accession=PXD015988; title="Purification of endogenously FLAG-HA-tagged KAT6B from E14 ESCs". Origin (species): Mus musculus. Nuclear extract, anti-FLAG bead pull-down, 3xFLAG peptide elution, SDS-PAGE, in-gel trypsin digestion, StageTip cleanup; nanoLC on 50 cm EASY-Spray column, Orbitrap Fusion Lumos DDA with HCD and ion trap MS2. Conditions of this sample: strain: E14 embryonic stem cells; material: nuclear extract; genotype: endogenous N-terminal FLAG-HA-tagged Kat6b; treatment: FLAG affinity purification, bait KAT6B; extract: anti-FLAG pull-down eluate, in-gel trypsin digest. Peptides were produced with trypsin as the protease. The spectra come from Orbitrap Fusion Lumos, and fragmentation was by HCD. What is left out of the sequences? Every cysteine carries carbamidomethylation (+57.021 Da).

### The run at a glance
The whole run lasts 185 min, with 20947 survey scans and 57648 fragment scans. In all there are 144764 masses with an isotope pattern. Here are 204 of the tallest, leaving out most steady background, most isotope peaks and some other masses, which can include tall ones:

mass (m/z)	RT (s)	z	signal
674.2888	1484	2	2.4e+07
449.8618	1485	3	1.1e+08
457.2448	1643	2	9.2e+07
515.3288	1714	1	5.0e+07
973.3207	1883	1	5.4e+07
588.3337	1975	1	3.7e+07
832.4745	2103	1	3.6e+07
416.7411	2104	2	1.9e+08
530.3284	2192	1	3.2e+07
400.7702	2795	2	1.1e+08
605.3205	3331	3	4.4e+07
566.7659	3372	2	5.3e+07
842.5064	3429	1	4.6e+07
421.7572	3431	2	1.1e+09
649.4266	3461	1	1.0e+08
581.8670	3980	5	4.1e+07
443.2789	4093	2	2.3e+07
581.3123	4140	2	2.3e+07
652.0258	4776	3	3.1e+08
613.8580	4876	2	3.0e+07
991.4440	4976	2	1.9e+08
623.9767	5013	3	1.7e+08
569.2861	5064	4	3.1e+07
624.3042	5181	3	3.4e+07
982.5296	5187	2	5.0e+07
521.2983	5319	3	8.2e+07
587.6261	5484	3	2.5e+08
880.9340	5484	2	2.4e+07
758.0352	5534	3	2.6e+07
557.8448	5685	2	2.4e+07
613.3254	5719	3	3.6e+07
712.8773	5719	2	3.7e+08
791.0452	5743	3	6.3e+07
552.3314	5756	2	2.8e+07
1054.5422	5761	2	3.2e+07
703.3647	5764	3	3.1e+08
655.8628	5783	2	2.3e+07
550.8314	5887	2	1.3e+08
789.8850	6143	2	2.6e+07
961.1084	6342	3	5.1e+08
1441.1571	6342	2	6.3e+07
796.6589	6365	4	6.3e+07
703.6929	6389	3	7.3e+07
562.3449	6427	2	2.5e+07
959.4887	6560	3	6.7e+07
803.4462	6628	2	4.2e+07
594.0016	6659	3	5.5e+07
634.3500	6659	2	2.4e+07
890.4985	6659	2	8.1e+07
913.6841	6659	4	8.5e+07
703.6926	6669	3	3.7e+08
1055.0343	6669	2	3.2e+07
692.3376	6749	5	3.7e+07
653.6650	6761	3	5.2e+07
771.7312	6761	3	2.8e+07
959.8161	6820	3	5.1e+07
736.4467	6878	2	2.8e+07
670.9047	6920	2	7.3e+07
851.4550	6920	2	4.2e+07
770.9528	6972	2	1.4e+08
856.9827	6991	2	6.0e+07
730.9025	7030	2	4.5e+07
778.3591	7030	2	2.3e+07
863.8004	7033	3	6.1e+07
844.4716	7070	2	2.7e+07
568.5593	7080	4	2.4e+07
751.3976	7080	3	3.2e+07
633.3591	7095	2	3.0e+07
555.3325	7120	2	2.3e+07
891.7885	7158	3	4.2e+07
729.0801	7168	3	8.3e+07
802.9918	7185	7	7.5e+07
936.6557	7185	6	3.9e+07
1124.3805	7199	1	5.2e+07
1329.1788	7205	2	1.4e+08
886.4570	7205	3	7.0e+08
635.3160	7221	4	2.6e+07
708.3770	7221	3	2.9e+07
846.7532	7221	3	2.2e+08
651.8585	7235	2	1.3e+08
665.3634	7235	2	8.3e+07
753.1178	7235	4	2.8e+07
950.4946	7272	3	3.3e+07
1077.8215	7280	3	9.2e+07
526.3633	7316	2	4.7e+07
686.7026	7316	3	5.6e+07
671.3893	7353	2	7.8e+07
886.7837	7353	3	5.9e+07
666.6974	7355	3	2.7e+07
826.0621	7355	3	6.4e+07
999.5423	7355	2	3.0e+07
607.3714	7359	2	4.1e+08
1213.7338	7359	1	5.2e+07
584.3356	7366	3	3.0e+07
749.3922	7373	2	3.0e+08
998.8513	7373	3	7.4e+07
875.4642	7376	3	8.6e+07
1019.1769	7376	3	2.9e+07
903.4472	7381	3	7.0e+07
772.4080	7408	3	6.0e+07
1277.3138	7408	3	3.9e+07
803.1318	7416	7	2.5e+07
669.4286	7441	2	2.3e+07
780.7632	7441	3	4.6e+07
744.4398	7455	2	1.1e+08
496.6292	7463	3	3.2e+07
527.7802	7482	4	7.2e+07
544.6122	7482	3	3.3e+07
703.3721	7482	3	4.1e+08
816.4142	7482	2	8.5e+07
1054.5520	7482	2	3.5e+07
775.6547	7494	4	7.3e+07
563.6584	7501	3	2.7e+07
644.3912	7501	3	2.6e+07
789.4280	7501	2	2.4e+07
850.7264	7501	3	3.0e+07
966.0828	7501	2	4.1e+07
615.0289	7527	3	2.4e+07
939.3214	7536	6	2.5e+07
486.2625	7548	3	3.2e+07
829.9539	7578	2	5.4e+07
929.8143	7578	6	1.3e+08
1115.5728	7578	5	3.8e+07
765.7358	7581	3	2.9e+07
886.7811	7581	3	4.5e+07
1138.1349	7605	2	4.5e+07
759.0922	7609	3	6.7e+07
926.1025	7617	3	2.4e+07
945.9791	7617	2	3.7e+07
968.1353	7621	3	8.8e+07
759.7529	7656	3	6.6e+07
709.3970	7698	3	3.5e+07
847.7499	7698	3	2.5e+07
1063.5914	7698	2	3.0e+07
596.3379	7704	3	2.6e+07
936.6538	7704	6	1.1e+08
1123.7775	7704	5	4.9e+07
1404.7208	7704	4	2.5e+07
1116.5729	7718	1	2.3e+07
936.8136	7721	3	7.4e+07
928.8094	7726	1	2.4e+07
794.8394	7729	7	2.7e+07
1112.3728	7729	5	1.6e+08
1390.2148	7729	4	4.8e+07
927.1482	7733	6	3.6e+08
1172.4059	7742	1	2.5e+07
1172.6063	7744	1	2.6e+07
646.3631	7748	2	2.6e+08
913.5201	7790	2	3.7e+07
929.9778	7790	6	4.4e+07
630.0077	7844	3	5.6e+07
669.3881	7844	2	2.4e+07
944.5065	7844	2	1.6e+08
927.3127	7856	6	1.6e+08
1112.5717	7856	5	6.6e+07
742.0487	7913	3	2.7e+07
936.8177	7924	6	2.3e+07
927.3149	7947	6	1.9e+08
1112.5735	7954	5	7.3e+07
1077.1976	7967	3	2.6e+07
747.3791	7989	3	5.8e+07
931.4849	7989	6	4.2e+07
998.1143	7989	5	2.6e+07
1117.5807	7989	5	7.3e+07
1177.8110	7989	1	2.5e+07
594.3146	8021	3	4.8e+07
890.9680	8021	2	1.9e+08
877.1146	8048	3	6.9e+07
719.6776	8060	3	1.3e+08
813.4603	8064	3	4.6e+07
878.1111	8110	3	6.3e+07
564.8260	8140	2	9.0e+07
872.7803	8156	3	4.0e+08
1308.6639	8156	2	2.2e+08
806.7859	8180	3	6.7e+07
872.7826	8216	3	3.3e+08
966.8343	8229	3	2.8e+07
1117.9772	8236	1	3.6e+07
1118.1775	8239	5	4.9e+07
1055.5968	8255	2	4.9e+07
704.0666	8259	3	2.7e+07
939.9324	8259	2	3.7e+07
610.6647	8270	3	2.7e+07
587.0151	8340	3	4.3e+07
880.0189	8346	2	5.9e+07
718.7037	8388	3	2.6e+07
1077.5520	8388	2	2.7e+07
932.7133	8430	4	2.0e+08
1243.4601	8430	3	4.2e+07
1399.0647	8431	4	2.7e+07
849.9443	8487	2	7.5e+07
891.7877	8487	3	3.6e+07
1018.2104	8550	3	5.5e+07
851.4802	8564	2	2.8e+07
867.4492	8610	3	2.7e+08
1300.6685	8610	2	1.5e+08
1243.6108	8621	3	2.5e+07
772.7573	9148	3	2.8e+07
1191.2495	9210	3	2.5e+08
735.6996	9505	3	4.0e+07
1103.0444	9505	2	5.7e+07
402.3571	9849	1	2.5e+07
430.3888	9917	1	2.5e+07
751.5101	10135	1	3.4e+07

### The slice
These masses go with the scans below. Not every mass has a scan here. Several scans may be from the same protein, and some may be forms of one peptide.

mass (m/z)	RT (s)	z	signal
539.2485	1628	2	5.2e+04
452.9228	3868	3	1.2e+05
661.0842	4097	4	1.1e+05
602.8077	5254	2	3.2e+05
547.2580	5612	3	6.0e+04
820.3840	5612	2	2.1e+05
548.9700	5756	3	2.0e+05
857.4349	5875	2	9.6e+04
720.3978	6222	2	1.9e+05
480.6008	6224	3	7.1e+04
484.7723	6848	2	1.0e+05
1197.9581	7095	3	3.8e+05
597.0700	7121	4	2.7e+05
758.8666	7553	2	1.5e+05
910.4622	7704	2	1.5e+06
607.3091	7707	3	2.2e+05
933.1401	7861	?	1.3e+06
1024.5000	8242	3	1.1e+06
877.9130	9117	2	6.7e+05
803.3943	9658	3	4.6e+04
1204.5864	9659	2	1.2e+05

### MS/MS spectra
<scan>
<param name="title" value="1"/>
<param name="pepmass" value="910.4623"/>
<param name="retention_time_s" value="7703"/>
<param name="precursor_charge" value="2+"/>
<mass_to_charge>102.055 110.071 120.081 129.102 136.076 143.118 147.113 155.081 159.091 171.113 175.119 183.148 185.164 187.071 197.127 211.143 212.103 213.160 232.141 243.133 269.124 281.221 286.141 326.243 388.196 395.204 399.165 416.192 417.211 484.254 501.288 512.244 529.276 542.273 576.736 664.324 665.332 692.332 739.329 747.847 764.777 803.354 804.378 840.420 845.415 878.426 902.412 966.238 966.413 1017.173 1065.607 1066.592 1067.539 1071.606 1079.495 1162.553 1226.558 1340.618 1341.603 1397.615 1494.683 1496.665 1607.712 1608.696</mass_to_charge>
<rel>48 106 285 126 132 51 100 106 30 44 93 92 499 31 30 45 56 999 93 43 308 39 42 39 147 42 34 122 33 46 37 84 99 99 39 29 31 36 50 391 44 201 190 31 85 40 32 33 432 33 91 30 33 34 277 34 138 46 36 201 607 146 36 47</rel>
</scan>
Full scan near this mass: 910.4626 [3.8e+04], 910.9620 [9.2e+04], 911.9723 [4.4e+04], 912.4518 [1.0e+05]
Candidate peptides:
  IVLPGNFLYCTFYGR | 99%
Fragment assignments: 120.08 (imm F) | 136.08 (imm Y) | 155.08 (internal PG) | 175.12 (y1) | 183.15 (internal LP-CO) | 185.16 (a2) | 211.14 (internal LP) | 213.16 (b2) | 232.14 (y2) | 269.12 (internal PGN) | 326.24 (b3) | 395.20 (y3) | 416.19 (internal PGNF) | 529.28 (internal PGNFL) | 542.27 (y4) | 739.33 (y12-NH3++) | 747.85 (y12++) | 803.35 (y6) | 804.38 (y13++) | 845.42 (y14-NH3++) | 966.41 (y7) | 1079.50 (y8) | 1226.56 (y9) | 1340.62 (y10) | 1397.62 (y11) | 1494.68 (y12)

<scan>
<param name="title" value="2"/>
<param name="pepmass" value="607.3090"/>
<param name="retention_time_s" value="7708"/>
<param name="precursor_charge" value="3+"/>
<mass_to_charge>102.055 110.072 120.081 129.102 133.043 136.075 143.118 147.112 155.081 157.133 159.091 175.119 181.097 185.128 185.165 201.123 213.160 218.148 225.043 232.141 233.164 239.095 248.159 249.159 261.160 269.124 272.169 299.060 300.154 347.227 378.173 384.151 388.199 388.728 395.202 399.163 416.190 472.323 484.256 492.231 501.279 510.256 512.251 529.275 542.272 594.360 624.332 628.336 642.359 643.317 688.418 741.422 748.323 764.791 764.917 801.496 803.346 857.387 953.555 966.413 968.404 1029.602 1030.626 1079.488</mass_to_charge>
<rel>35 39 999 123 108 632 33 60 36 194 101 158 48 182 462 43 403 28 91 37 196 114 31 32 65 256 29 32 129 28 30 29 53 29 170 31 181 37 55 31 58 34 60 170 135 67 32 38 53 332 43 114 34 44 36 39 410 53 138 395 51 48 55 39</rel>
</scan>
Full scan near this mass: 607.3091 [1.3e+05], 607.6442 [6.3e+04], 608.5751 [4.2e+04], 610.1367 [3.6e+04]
The same neutral mass as scan 1, at another charge and at about the same time. Recurring here: scan 1's b2, y1, y2, y3, y4, y6, y7 and y8.
Candidate peptides:
  IVLPGNFLYCTFYGR | 99%
Fragment assignments: 120.08 (imm F) | 133.04 (imm C(cam)) | 136.08 (imm Y) | 155.08 (internal PG) | 175.12 (y1) | 185.17 (a2) | 213.16 (b2) | 232.14 (y2) | 233.16 (internal FL-CO) | 261.16 (internal FL) | 269.12 (internal PGN) | 378.17 (y3-NH3) | 395.20 (y3) | 416.19 (internal PGNF) | 529.28 (internal PGNFL) | 542.27 (y4) | 594.36 (b6) | 643.32 (y5) | 741.42 (b7) | 803.35 (y6) | 966.41 (y7) | 1079.49 (y8)

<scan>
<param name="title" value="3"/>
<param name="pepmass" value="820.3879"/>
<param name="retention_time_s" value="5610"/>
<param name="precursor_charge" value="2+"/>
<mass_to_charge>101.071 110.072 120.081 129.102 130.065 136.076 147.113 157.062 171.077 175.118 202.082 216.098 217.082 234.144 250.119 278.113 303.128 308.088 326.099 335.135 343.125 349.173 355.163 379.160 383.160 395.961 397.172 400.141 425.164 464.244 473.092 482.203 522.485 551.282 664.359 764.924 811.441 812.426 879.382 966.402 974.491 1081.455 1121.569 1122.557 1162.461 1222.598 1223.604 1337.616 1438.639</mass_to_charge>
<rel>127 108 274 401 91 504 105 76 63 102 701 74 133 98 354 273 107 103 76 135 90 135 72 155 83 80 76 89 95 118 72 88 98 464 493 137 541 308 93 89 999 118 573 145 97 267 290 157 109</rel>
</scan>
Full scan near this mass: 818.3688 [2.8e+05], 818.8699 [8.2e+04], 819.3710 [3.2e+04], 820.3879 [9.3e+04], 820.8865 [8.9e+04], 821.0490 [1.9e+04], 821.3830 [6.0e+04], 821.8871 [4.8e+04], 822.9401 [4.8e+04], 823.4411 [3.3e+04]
Candidate peptides:
  SNTDTFYFISSTTR | 90%
Fragment assignments: 120.08 (imm F) | 136.08 (imm Y) | 175.12 (y1) | 202.08 (b2) | 216.10 (internal NT) | 217.08 (internal TD) | 303.13 (b3) | 400.14 (b4-H2O) | 464.24 (y4) | 551.28 (y5) | 664.36 (y6) | 811.44 (y7) | 974.49 (y8) | 1121.57 (y9) | 1222.60 (y10) | 1223.60 (y10 13C) | 1337.62 (y11)

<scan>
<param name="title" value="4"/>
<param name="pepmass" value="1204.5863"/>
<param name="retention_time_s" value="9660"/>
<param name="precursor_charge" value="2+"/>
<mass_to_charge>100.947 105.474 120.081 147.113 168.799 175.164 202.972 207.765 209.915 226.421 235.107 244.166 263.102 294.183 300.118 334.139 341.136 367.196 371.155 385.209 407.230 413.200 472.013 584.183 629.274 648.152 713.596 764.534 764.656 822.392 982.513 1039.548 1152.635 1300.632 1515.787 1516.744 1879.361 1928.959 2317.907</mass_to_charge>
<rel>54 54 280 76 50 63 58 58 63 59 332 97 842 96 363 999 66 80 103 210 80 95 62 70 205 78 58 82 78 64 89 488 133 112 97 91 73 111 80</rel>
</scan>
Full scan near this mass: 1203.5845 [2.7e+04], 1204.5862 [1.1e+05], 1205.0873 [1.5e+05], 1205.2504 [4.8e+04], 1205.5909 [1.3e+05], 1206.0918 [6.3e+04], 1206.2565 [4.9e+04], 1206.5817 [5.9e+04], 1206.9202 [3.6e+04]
Candidate peptides:
  DFAFPSDITDFLGPSYLEVFK | 90%
Fragment assignments: 120.08 (imm F) | 147.11 (y1) | 235.11 (a2) | 263.10 (b2) | 294.18 (y2) | 300.12 (internal PSD) | 334.14 (b3) | 413.20 (internal PSDI) | 629.27 (internal PSDITD) | 982.51 (y8) | 1039.55 (y9) | 1152.64 (y10) | 1515.79 (y13)

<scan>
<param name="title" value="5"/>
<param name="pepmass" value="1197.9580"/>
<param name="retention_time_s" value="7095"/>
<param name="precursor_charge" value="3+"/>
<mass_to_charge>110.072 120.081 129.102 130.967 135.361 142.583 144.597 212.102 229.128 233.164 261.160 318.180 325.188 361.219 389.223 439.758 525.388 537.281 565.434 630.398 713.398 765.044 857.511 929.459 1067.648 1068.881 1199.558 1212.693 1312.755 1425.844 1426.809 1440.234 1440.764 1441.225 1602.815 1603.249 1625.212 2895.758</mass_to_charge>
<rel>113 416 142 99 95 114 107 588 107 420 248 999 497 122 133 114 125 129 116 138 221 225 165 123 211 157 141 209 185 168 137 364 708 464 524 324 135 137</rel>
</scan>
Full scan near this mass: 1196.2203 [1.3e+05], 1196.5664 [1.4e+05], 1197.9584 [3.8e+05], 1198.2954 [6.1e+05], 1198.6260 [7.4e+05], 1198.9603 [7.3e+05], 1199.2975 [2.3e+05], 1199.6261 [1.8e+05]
Candidate peptides:
  FLGAPNLPVYTVDCSSSGTSILTGSPIQVQNIKK | 90%
Fragment assignments: 120.08 (imm F) | 129.10 (y1-H2O) | 233.16 (a2) | 261.16 (b2) | 318.18 (b3) | 325.19 (internal PNL) | 389.22 (b4) | 630.40 (y5) | 713.40 (b7) | 857.51 (y7) | 1067.65 (y9) | 1312.76 (y12) | 1425.84 (y13) | 1440.23 (y27++)

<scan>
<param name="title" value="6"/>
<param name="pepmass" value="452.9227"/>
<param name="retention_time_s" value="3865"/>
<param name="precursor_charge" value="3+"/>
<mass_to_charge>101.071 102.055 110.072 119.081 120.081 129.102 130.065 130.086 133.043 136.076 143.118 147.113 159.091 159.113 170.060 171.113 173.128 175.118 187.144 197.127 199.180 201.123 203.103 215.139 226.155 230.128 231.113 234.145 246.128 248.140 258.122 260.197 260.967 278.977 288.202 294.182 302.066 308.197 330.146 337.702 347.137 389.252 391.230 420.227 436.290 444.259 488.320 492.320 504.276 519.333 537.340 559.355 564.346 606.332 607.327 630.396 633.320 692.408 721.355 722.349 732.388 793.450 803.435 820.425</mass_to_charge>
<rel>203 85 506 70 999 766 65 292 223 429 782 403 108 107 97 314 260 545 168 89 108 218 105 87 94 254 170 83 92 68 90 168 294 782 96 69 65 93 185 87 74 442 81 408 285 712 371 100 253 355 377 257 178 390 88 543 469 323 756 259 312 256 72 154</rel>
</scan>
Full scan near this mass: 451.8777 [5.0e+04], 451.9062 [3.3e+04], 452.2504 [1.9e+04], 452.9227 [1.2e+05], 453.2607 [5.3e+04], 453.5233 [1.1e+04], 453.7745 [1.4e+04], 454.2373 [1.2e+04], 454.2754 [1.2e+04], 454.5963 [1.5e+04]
Candidate peptides:
  KPPITVDSVCLK | 99%
Fragment assignments: 129.10 (y1-H2O) | 130.09 (y1-NH3) | 133.04 (imm C(cam)) | 147.11 (y1) | 226.16 (b2) | 260.20 (y2) | 308.20 (internal PPI) | 347.14 (internal SVC) | 420.23 (y3) | 436.29 (b4) | 519.33 (b5-H2O) | 537.34 (b5) | 606.33 (y5) | 721.36 (y6) | 820.43 (y7)
Likely interfering peptide: GLVEDTLR (2+), giving 171.11 (b2) | 175.12 (y1) | 288.20 (y2) | 389.25 (y3) | 504.28 (y4) | 633.32 (y5) | 732.39 (y6)

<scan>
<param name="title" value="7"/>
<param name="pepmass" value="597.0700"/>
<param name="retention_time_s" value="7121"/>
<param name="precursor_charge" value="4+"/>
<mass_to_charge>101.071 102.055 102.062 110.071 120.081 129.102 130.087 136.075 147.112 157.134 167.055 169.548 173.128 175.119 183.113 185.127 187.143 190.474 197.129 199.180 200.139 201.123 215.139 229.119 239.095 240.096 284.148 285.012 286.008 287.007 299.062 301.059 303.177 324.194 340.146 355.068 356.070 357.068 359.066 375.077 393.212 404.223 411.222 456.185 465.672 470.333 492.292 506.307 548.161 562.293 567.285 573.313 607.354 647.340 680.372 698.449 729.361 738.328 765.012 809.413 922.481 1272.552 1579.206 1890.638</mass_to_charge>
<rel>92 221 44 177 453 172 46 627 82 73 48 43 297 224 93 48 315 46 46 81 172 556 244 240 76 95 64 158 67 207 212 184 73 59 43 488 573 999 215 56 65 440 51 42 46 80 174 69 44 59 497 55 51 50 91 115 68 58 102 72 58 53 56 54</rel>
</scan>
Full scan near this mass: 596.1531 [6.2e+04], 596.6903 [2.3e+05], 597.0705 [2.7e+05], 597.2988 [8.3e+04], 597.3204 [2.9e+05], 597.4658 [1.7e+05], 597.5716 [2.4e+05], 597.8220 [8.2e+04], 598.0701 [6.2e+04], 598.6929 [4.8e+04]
Candidate peptides:
  EVLSLDEKIHDLALELYTQR | 90%
Fragment assignments: 101.07 (imm Q) | 102.06 (a1) | 110.07 (imm H) | 136.08 (imm Y) | 175.12 (y1) | 201.12 (a2) | 229.12 (b2) | 284.15 (y4++) | 303.18 (y2) | 324.19 (b3-H2O) | 404.22 (y3) | 411.22 (b4-H2O) | 567.29 (y4) | 680.37 (y5) | 809.41 (y6)

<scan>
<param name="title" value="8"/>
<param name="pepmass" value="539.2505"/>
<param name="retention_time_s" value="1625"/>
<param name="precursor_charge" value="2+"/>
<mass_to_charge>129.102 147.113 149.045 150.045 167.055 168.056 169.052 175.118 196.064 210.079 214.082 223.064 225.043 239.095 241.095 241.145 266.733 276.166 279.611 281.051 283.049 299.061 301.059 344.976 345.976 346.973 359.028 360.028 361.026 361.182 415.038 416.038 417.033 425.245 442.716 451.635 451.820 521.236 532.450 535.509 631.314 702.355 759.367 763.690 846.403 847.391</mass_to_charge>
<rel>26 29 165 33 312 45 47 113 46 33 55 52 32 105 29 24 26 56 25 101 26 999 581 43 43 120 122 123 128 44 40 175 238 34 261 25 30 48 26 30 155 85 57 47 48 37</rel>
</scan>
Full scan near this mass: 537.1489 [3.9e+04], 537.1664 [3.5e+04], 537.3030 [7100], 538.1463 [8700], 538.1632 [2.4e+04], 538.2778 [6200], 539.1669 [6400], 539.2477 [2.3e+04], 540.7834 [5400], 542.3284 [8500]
Candidate peptides:
  GSSSGAGNVADR | 90%
Fragment assignments: 175.12 (y1) | 214.08 (b3-H2O) | 361.18 (y3) | 631.31 (y6) | 702.36 (y7) | 759.37 (y8) | 846.40 (y9)

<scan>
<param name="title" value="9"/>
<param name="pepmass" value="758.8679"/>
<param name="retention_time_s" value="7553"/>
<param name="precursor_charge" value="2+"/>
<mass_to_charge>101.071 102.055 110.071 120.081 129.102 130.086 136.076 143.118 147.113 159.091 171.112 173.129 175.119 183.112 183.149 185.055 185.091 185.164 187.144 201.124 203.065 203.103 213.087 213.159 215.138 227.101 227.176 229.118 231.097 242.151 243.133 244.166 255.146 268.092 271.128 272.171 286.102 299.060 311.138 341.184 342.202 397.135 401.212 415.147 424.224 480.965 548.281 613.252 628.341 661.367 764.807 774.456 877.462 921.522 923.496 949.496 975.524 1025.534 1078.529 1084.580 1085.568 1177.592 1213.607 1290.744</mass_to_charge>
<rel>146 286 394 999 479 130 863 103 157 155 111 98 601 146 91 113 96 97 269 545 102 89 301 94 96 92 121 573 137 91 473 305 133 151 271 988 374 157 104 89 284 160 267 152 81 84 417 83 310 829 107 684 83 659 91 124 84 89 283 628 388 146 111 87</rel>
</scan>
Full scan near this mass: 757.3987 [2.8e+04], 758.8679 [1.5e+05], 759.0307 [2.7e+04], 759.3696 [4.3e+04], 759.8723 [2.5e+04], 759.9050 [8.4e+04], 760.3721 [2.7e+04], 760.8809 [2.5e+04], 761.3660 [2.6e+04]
Candidate peptides:
  DSTEYFIIFEPR | 99%
Fragment assignments: 102.06 (imm E) | 120.08 (imm F) | 136.08 (imm Y) | 175.12 (y1) | 185.06 (b2-H2O) | 203.07 (b2) | 203.10 (internal TE-CO) | 213.09 (internal TE-H2O) | 227.10 (internal EP) | 227.18 (internal II) | 231.10 (internal TE) | 255.15 (y2-NH3) | 272.17 (y2) | 286.10 (b3-H2O) | 311.14 (internal YF) | 401.21 (y3) | 415.15 (b4-H2O) | 424.22 (internal YFI) | 548.28 (y4) | 661.37 (y5) | 774.46 (y6) | 921.52 (y7) | 1084.58 (y8) | 1213.61 (y9)

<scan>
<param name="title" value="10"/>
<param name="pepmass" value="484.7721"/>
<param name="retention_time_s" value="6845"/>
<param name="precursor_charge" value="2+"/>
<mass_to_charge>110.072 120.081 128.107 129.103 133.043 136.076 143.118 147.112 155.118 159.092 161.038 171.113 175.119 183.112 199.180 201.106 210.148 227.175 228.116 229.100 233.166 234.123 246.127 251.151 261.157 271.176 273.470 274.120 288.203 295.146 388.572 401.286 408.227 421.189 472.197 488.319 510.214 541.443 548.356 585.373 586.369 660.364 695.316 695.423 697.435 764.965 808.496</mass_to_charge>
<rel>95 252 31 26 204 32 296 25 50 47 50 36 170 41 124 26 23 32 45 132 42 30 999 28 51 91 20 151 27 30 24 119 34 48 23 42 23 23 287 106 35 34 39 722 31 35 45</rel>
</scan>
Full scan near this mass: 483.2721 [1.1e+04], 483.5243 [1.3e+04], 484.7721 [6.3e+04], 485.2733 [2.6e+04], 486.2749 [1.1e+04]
Candidate peptides:
  CLFFLLR | 99%
Fragment assignments: 120.08 (imm F) | 133.04 (a1) | 175.12 (y1) | 199.18 (internal LL-CO) | 227.18 (internal LL) | 233.17 (internal LF-CO) | 246.13 (a2) | 261.16 (internal LF) | 271.18 (y2-NH3) | 274.12 (b2) | 288.20 (y2) | 401.29 (y3) | 408.23 (internal LFF) | 421.19 (b3) | 548.36 (y4) | 695.42 (y5) | 808.50 (y6)

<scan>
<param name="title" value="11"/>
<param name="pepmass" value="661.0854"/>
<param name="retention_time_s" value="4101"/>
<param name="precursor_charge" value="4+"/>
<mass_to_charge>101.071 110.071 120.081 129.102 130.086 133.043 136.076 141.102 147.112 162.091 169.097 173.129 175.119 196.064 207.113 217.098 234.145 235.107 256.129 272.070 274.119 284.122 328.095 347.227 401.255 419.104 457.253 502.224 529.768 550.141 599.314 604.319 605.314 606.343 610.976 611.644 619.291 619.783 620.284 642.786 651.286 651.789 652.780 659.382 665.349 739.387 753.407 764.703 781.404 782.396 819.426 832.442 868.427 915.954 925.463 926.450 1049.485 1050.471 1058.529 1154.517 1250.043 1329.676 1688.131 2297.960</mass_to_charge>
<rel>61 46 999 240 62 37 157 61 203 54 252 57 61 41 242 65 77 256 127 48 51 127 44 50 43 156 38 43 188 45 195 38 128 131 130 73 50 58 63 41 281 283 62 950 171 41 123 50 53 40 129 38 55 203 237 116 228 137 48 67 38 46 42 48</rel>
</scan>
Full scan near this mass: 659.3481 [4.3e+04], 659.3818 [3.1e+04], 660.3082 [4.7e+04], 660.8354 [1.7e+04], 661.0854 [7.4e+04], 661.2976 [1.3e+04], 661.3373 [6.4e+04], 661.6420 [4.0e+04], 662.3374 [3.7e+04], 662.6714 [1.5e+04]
Candidate peptides: none found

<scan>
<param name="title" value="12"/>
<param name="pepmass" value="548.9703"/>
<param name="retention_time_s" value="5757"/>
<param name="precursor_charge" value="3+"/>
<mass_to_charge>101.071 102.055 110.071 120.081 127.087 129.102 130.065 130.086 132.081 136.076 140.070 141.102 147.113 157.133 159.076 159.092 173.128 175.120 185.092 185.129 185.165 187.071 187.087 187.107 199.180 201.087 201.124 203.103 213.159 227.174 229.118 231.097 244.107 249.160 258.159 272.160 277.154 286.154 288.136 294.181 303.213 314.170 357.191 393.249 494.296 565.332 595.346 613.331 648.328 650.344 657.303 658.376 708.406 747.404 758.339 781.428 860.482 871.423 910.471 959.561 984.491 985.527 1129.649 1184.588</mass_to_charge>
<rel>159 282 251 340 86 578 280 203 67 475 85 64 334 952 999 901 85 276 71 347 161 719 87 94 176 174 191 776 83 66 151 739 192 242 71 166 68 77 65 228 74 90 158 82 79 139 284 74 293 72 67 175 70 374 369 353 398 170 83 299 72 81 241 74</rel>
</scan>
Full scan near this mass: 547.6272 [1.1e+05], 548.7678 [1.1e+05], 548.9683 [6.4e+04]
Candidate peptides:
  TEVWGLVLVSEEKR | 99%
Fragment assignments: 102.06 (imm E) | 159.09 (imm W) | 175.12 (y1) | 203.10 (a2) | 231.10 (b2) | 303.21 (y2) | 357.19 (internal WGL) | 565.33 (y10++) | 648.33 (y5) | 658.38 (y11++) | 747.40 (y6) | 860.48 (y7) | 959.56 (y8) | 1129.65 (y10)

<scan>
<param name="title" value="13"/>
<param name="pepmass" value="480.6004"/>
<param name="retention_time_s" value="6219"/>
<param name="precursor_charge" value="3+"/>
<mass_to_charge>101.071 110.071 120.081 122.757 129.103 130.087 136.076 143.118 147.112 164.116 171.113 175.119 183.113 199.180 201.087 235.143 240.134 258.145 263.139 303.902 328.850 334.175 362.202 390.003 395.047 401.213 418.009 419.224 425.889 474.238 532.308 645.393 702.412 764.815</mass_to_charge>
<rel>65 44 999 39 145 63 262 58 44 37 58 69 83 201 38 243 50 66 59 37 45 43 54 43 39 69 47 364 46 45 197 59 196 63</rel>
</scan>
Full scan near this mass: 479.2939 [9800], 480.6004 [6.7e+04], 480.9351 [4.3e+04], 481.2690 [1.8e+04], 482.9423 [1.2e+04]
Candidate peptides:
  YVASAVFGLIGSQK | 99%
Fragment assignments: 101.07 (imm Q) | 120.08 (imm F) | 129.10 (y1-H2O) | 130.09 (y1-NH3) | 136.08 (imm Y) | 143.12 (internal VA-CO) | 147.11 (y1) | 171.11 (internal VA) | 235.14 (a2) | 258.15 (y2-NH3) | 263.14 (b2) | 334.18 (b3) | 362.20 (y3) | 401.21 (y4-H2O) | 419.22 (y4) | 474.24 (b5-H2O) | 532.31 (y5) | 645.39 (y6) | 702.41 (y7)

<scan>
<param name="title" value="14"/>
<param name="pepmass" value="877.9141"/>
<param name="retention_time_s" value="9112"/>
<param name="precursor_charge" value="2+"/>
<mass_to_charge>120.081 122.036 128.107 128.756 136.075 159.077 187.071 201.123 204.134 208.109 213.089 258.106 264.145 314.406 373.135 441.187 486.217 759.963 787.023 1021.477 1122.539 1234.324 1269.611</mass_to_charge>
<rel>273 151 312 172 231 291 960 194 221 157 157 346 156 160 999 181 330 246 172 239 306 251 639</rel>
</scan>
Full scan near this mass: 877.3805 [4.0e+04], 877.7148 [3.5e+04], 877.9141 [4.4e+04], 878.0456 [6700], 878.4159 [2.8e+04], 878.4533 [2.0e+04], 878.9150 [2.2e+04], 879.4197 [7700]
Candidate peptides:
  DAADLFTDLENAFQGK | 90%
Fragment assignments: 120.08 (imm F) | 159.08 (a2) | 187.07 (b2) | 204.13 (y2) | 258.11 (b3) | 373.14 (b4) | 486.22 (b5) | 1122.54 (y10) | 1269.61 (y11)

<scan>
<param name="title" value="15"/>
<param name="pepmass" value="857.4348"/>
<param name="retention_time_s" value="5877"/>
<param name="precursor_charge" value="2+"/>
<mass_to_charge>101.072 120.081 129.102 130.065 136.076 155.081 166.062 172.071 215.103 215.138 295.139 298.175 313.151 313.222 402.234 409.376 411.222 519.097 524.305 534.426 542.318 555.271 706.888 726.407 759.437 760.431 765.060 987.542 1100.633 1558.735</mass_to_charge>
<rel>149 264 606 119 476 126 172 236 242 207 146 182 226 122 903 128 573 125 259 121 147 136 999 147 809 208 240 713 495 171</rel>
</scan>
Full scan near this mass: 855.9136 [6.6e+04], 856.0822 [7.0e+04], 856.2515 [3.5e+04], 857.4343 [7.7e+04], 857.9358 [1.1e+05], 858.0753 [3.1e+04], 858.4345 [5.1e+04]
Candidate peptides:
  EGDPGGTLEVTEAALVR | 90%
Fragment assignments: 313.15 (internal PGGT) | 706.89 (y14++) | 759.44 (y7) | 987.54 (y9) | 1100.63 (y10)

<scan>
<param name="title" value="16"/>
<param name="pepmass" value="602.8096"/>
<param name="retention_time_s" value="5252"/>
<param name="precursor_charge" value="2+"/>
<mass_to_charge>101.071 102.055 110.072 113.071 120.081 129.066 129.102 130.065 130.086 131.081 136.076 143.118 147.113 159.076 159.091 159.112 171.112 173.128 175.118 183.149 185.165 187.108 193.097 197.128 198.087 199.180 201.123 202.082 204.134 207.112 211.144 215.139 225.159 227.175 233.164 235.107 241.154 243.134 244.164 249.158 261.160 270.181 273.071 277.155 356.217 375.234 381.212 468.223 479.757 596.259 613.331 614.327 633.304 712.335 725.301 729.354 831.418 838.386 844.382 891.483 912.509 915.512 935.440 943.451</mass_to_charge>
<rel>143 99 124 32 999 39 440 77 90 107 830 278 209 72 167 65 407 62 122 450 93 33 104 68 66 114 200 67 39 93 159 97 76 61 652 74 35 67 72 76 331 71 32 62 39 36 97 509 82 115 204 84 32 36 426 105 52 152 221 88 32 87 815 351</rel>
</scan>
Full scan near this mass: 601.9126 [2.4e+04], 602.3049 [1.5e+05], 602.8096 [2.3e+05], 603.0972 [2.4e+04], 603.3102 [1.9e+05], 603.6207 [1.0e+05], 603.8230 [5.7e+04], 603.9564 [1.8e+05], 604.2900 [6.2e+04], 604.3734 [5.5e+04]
Candidate peptides:
  GLVPIECFNR | 99%
Fragment assignments: 102.06 (imm E) | 120.08 (imm F) | 143.12 (a2) | 171.11 (b2) | 175.12 (y1) | 270.18 (b3) | 468.22 (y7++) | 596.26 (y4) | 725.30 (y5) | 838.39 (y6) | 935.44 (y7)

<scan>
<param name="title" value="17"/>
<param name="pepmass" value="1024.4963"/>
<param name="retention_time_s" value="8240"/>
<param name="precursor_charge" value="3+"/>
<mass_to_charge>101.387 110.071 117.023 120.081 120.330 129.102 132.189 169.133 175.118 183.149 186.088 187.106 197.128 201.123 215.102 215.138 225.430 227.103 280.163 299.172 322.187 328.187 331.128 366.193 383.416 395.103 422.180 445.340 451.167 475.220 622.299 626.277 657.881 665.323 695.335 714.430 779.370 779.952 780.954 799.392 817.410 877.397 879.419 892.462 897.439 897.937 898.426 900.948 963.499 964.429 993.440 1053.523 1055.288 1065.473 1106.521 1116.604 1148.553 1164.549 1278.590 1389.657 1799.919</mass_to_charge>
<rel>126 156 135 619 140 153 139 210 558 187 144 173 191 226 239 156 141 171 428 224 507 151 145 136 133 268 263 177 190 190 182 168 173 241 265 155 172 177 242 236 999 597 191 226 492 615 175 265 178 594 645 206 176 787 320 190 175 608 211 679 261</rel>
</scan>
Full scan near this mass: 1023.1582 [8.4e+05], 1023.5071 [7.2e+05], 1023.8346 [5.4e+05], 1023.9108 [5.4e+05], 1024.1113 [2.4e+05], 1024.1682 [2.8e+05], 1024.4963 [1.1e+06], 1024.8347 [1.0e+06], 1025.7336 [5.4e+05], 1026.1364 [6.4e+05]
Candidate peptides:
  HNSVNLQVACMQLIN[+0.9840]ALVTSPDDLDFR | 50%
  HNSVNLQVACMQ[+0.9840]LINALVTSPDDLDFR | 25%
  HNSVNLQVACMQLINALVTSPDDLDFR with an M+1 precursor | 15%
Fragment assignments for the leading candidate: 110.07 (imm H) | 120.08 (imm F) | 175.12 (y1) | 299.17 (internal QVA) | 322.19 (y2) | 665.32 (y5) | 877.40 (y7) | 892.46 (b8) | 897.94 (b16++) | 900.95 (y16-NH3++) | 963.50 (b9) | 964.43 (y8) | 1065.47 (y9) | 1164.55 (y10) | 1799.92 (y16-H2O)

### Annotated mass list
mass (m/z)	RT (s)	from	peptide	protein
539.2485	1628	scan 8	GSSSGAGNVADR	Afg2a
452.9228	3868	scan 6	KPPITVDSVCLK	Kat8
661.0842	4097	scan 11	unknown	-
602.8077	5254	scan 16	GLVPIECFNR	Smchd1
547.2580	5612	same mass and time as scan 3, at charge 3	SNTDTFYFISSTTR	Afg2a
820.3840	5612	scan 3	SNTDTFYFISSTTR	Afg2a
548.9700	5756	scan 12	TEVWGLVLVSEEKR	Wdr3
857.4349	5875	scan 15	EGDPGGTLEVTEAALVR	Tubgcp3
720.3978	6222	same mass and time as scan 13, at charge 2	YVASAVFGLIGSQK	Wdr3
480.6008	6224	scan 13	YVASAVFGLIGSQK	Wdr3
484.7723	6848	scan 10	CLFFLLR	Wdr3
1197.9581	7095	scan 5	FLGAPNLPVYTVDCSSSGTSILTGSPIQVQNIKK	Smchd1
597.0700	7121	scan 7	EVLSLDEKIHDLALELYTQR	Gfpt2
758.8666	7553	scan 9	DSTEYFIIFEPR	Smchd1
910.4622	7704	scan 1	IVLPGNFLYCTFYGR	Afg2a
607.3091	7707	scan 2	IVLPGNFLYCTFYGR	Afg2a
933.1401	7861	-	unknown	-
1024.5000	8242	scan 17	HNSVNLQVACMQLIN[+0.9840]ALVTSPDDLDFR (uncertain)	Diaph3
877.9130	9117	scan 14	DAADLFTDLENAFQGK	Tubgcp3
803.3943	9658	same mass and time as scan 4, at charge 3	DFAFPSDITDFLGPSYLEVFK	Nepro
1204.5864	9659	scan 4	DFAFPSDITDFLGPSYLEVFK	Nepro

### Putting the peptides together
- Scans 1, 2, 3 and 8: 3 peptides of ATPase family gene 2 protein homolog A (Afg2a, Q3UMC0). These scans cover residues 171-185, 318-331 and 737-748 of its 893 residues.
- Scans 5, 9 and 16: 3 peptides of Structural maintenance of chromosomes flexible hinge domain-containing protein 1 (Smchd1, Q6P5D8). These scans cover residues 499-508, 972-1005 and 1586-1597 of its 2007 residues.
- Scans 10, 12 and 13: 3 peptides of WD repeat-containing protein 3 (Wdr3, Q8BHB4). These scans cover residues 10-23, 192-205 and 854-860 of its 942 residues.
- Scans 14 and 15: 2 peptides of Gamma-tubulin complex component 3 (Tubgcp3, P58854). These scans cover residues 234-250 and 516-531 of its 905 residues.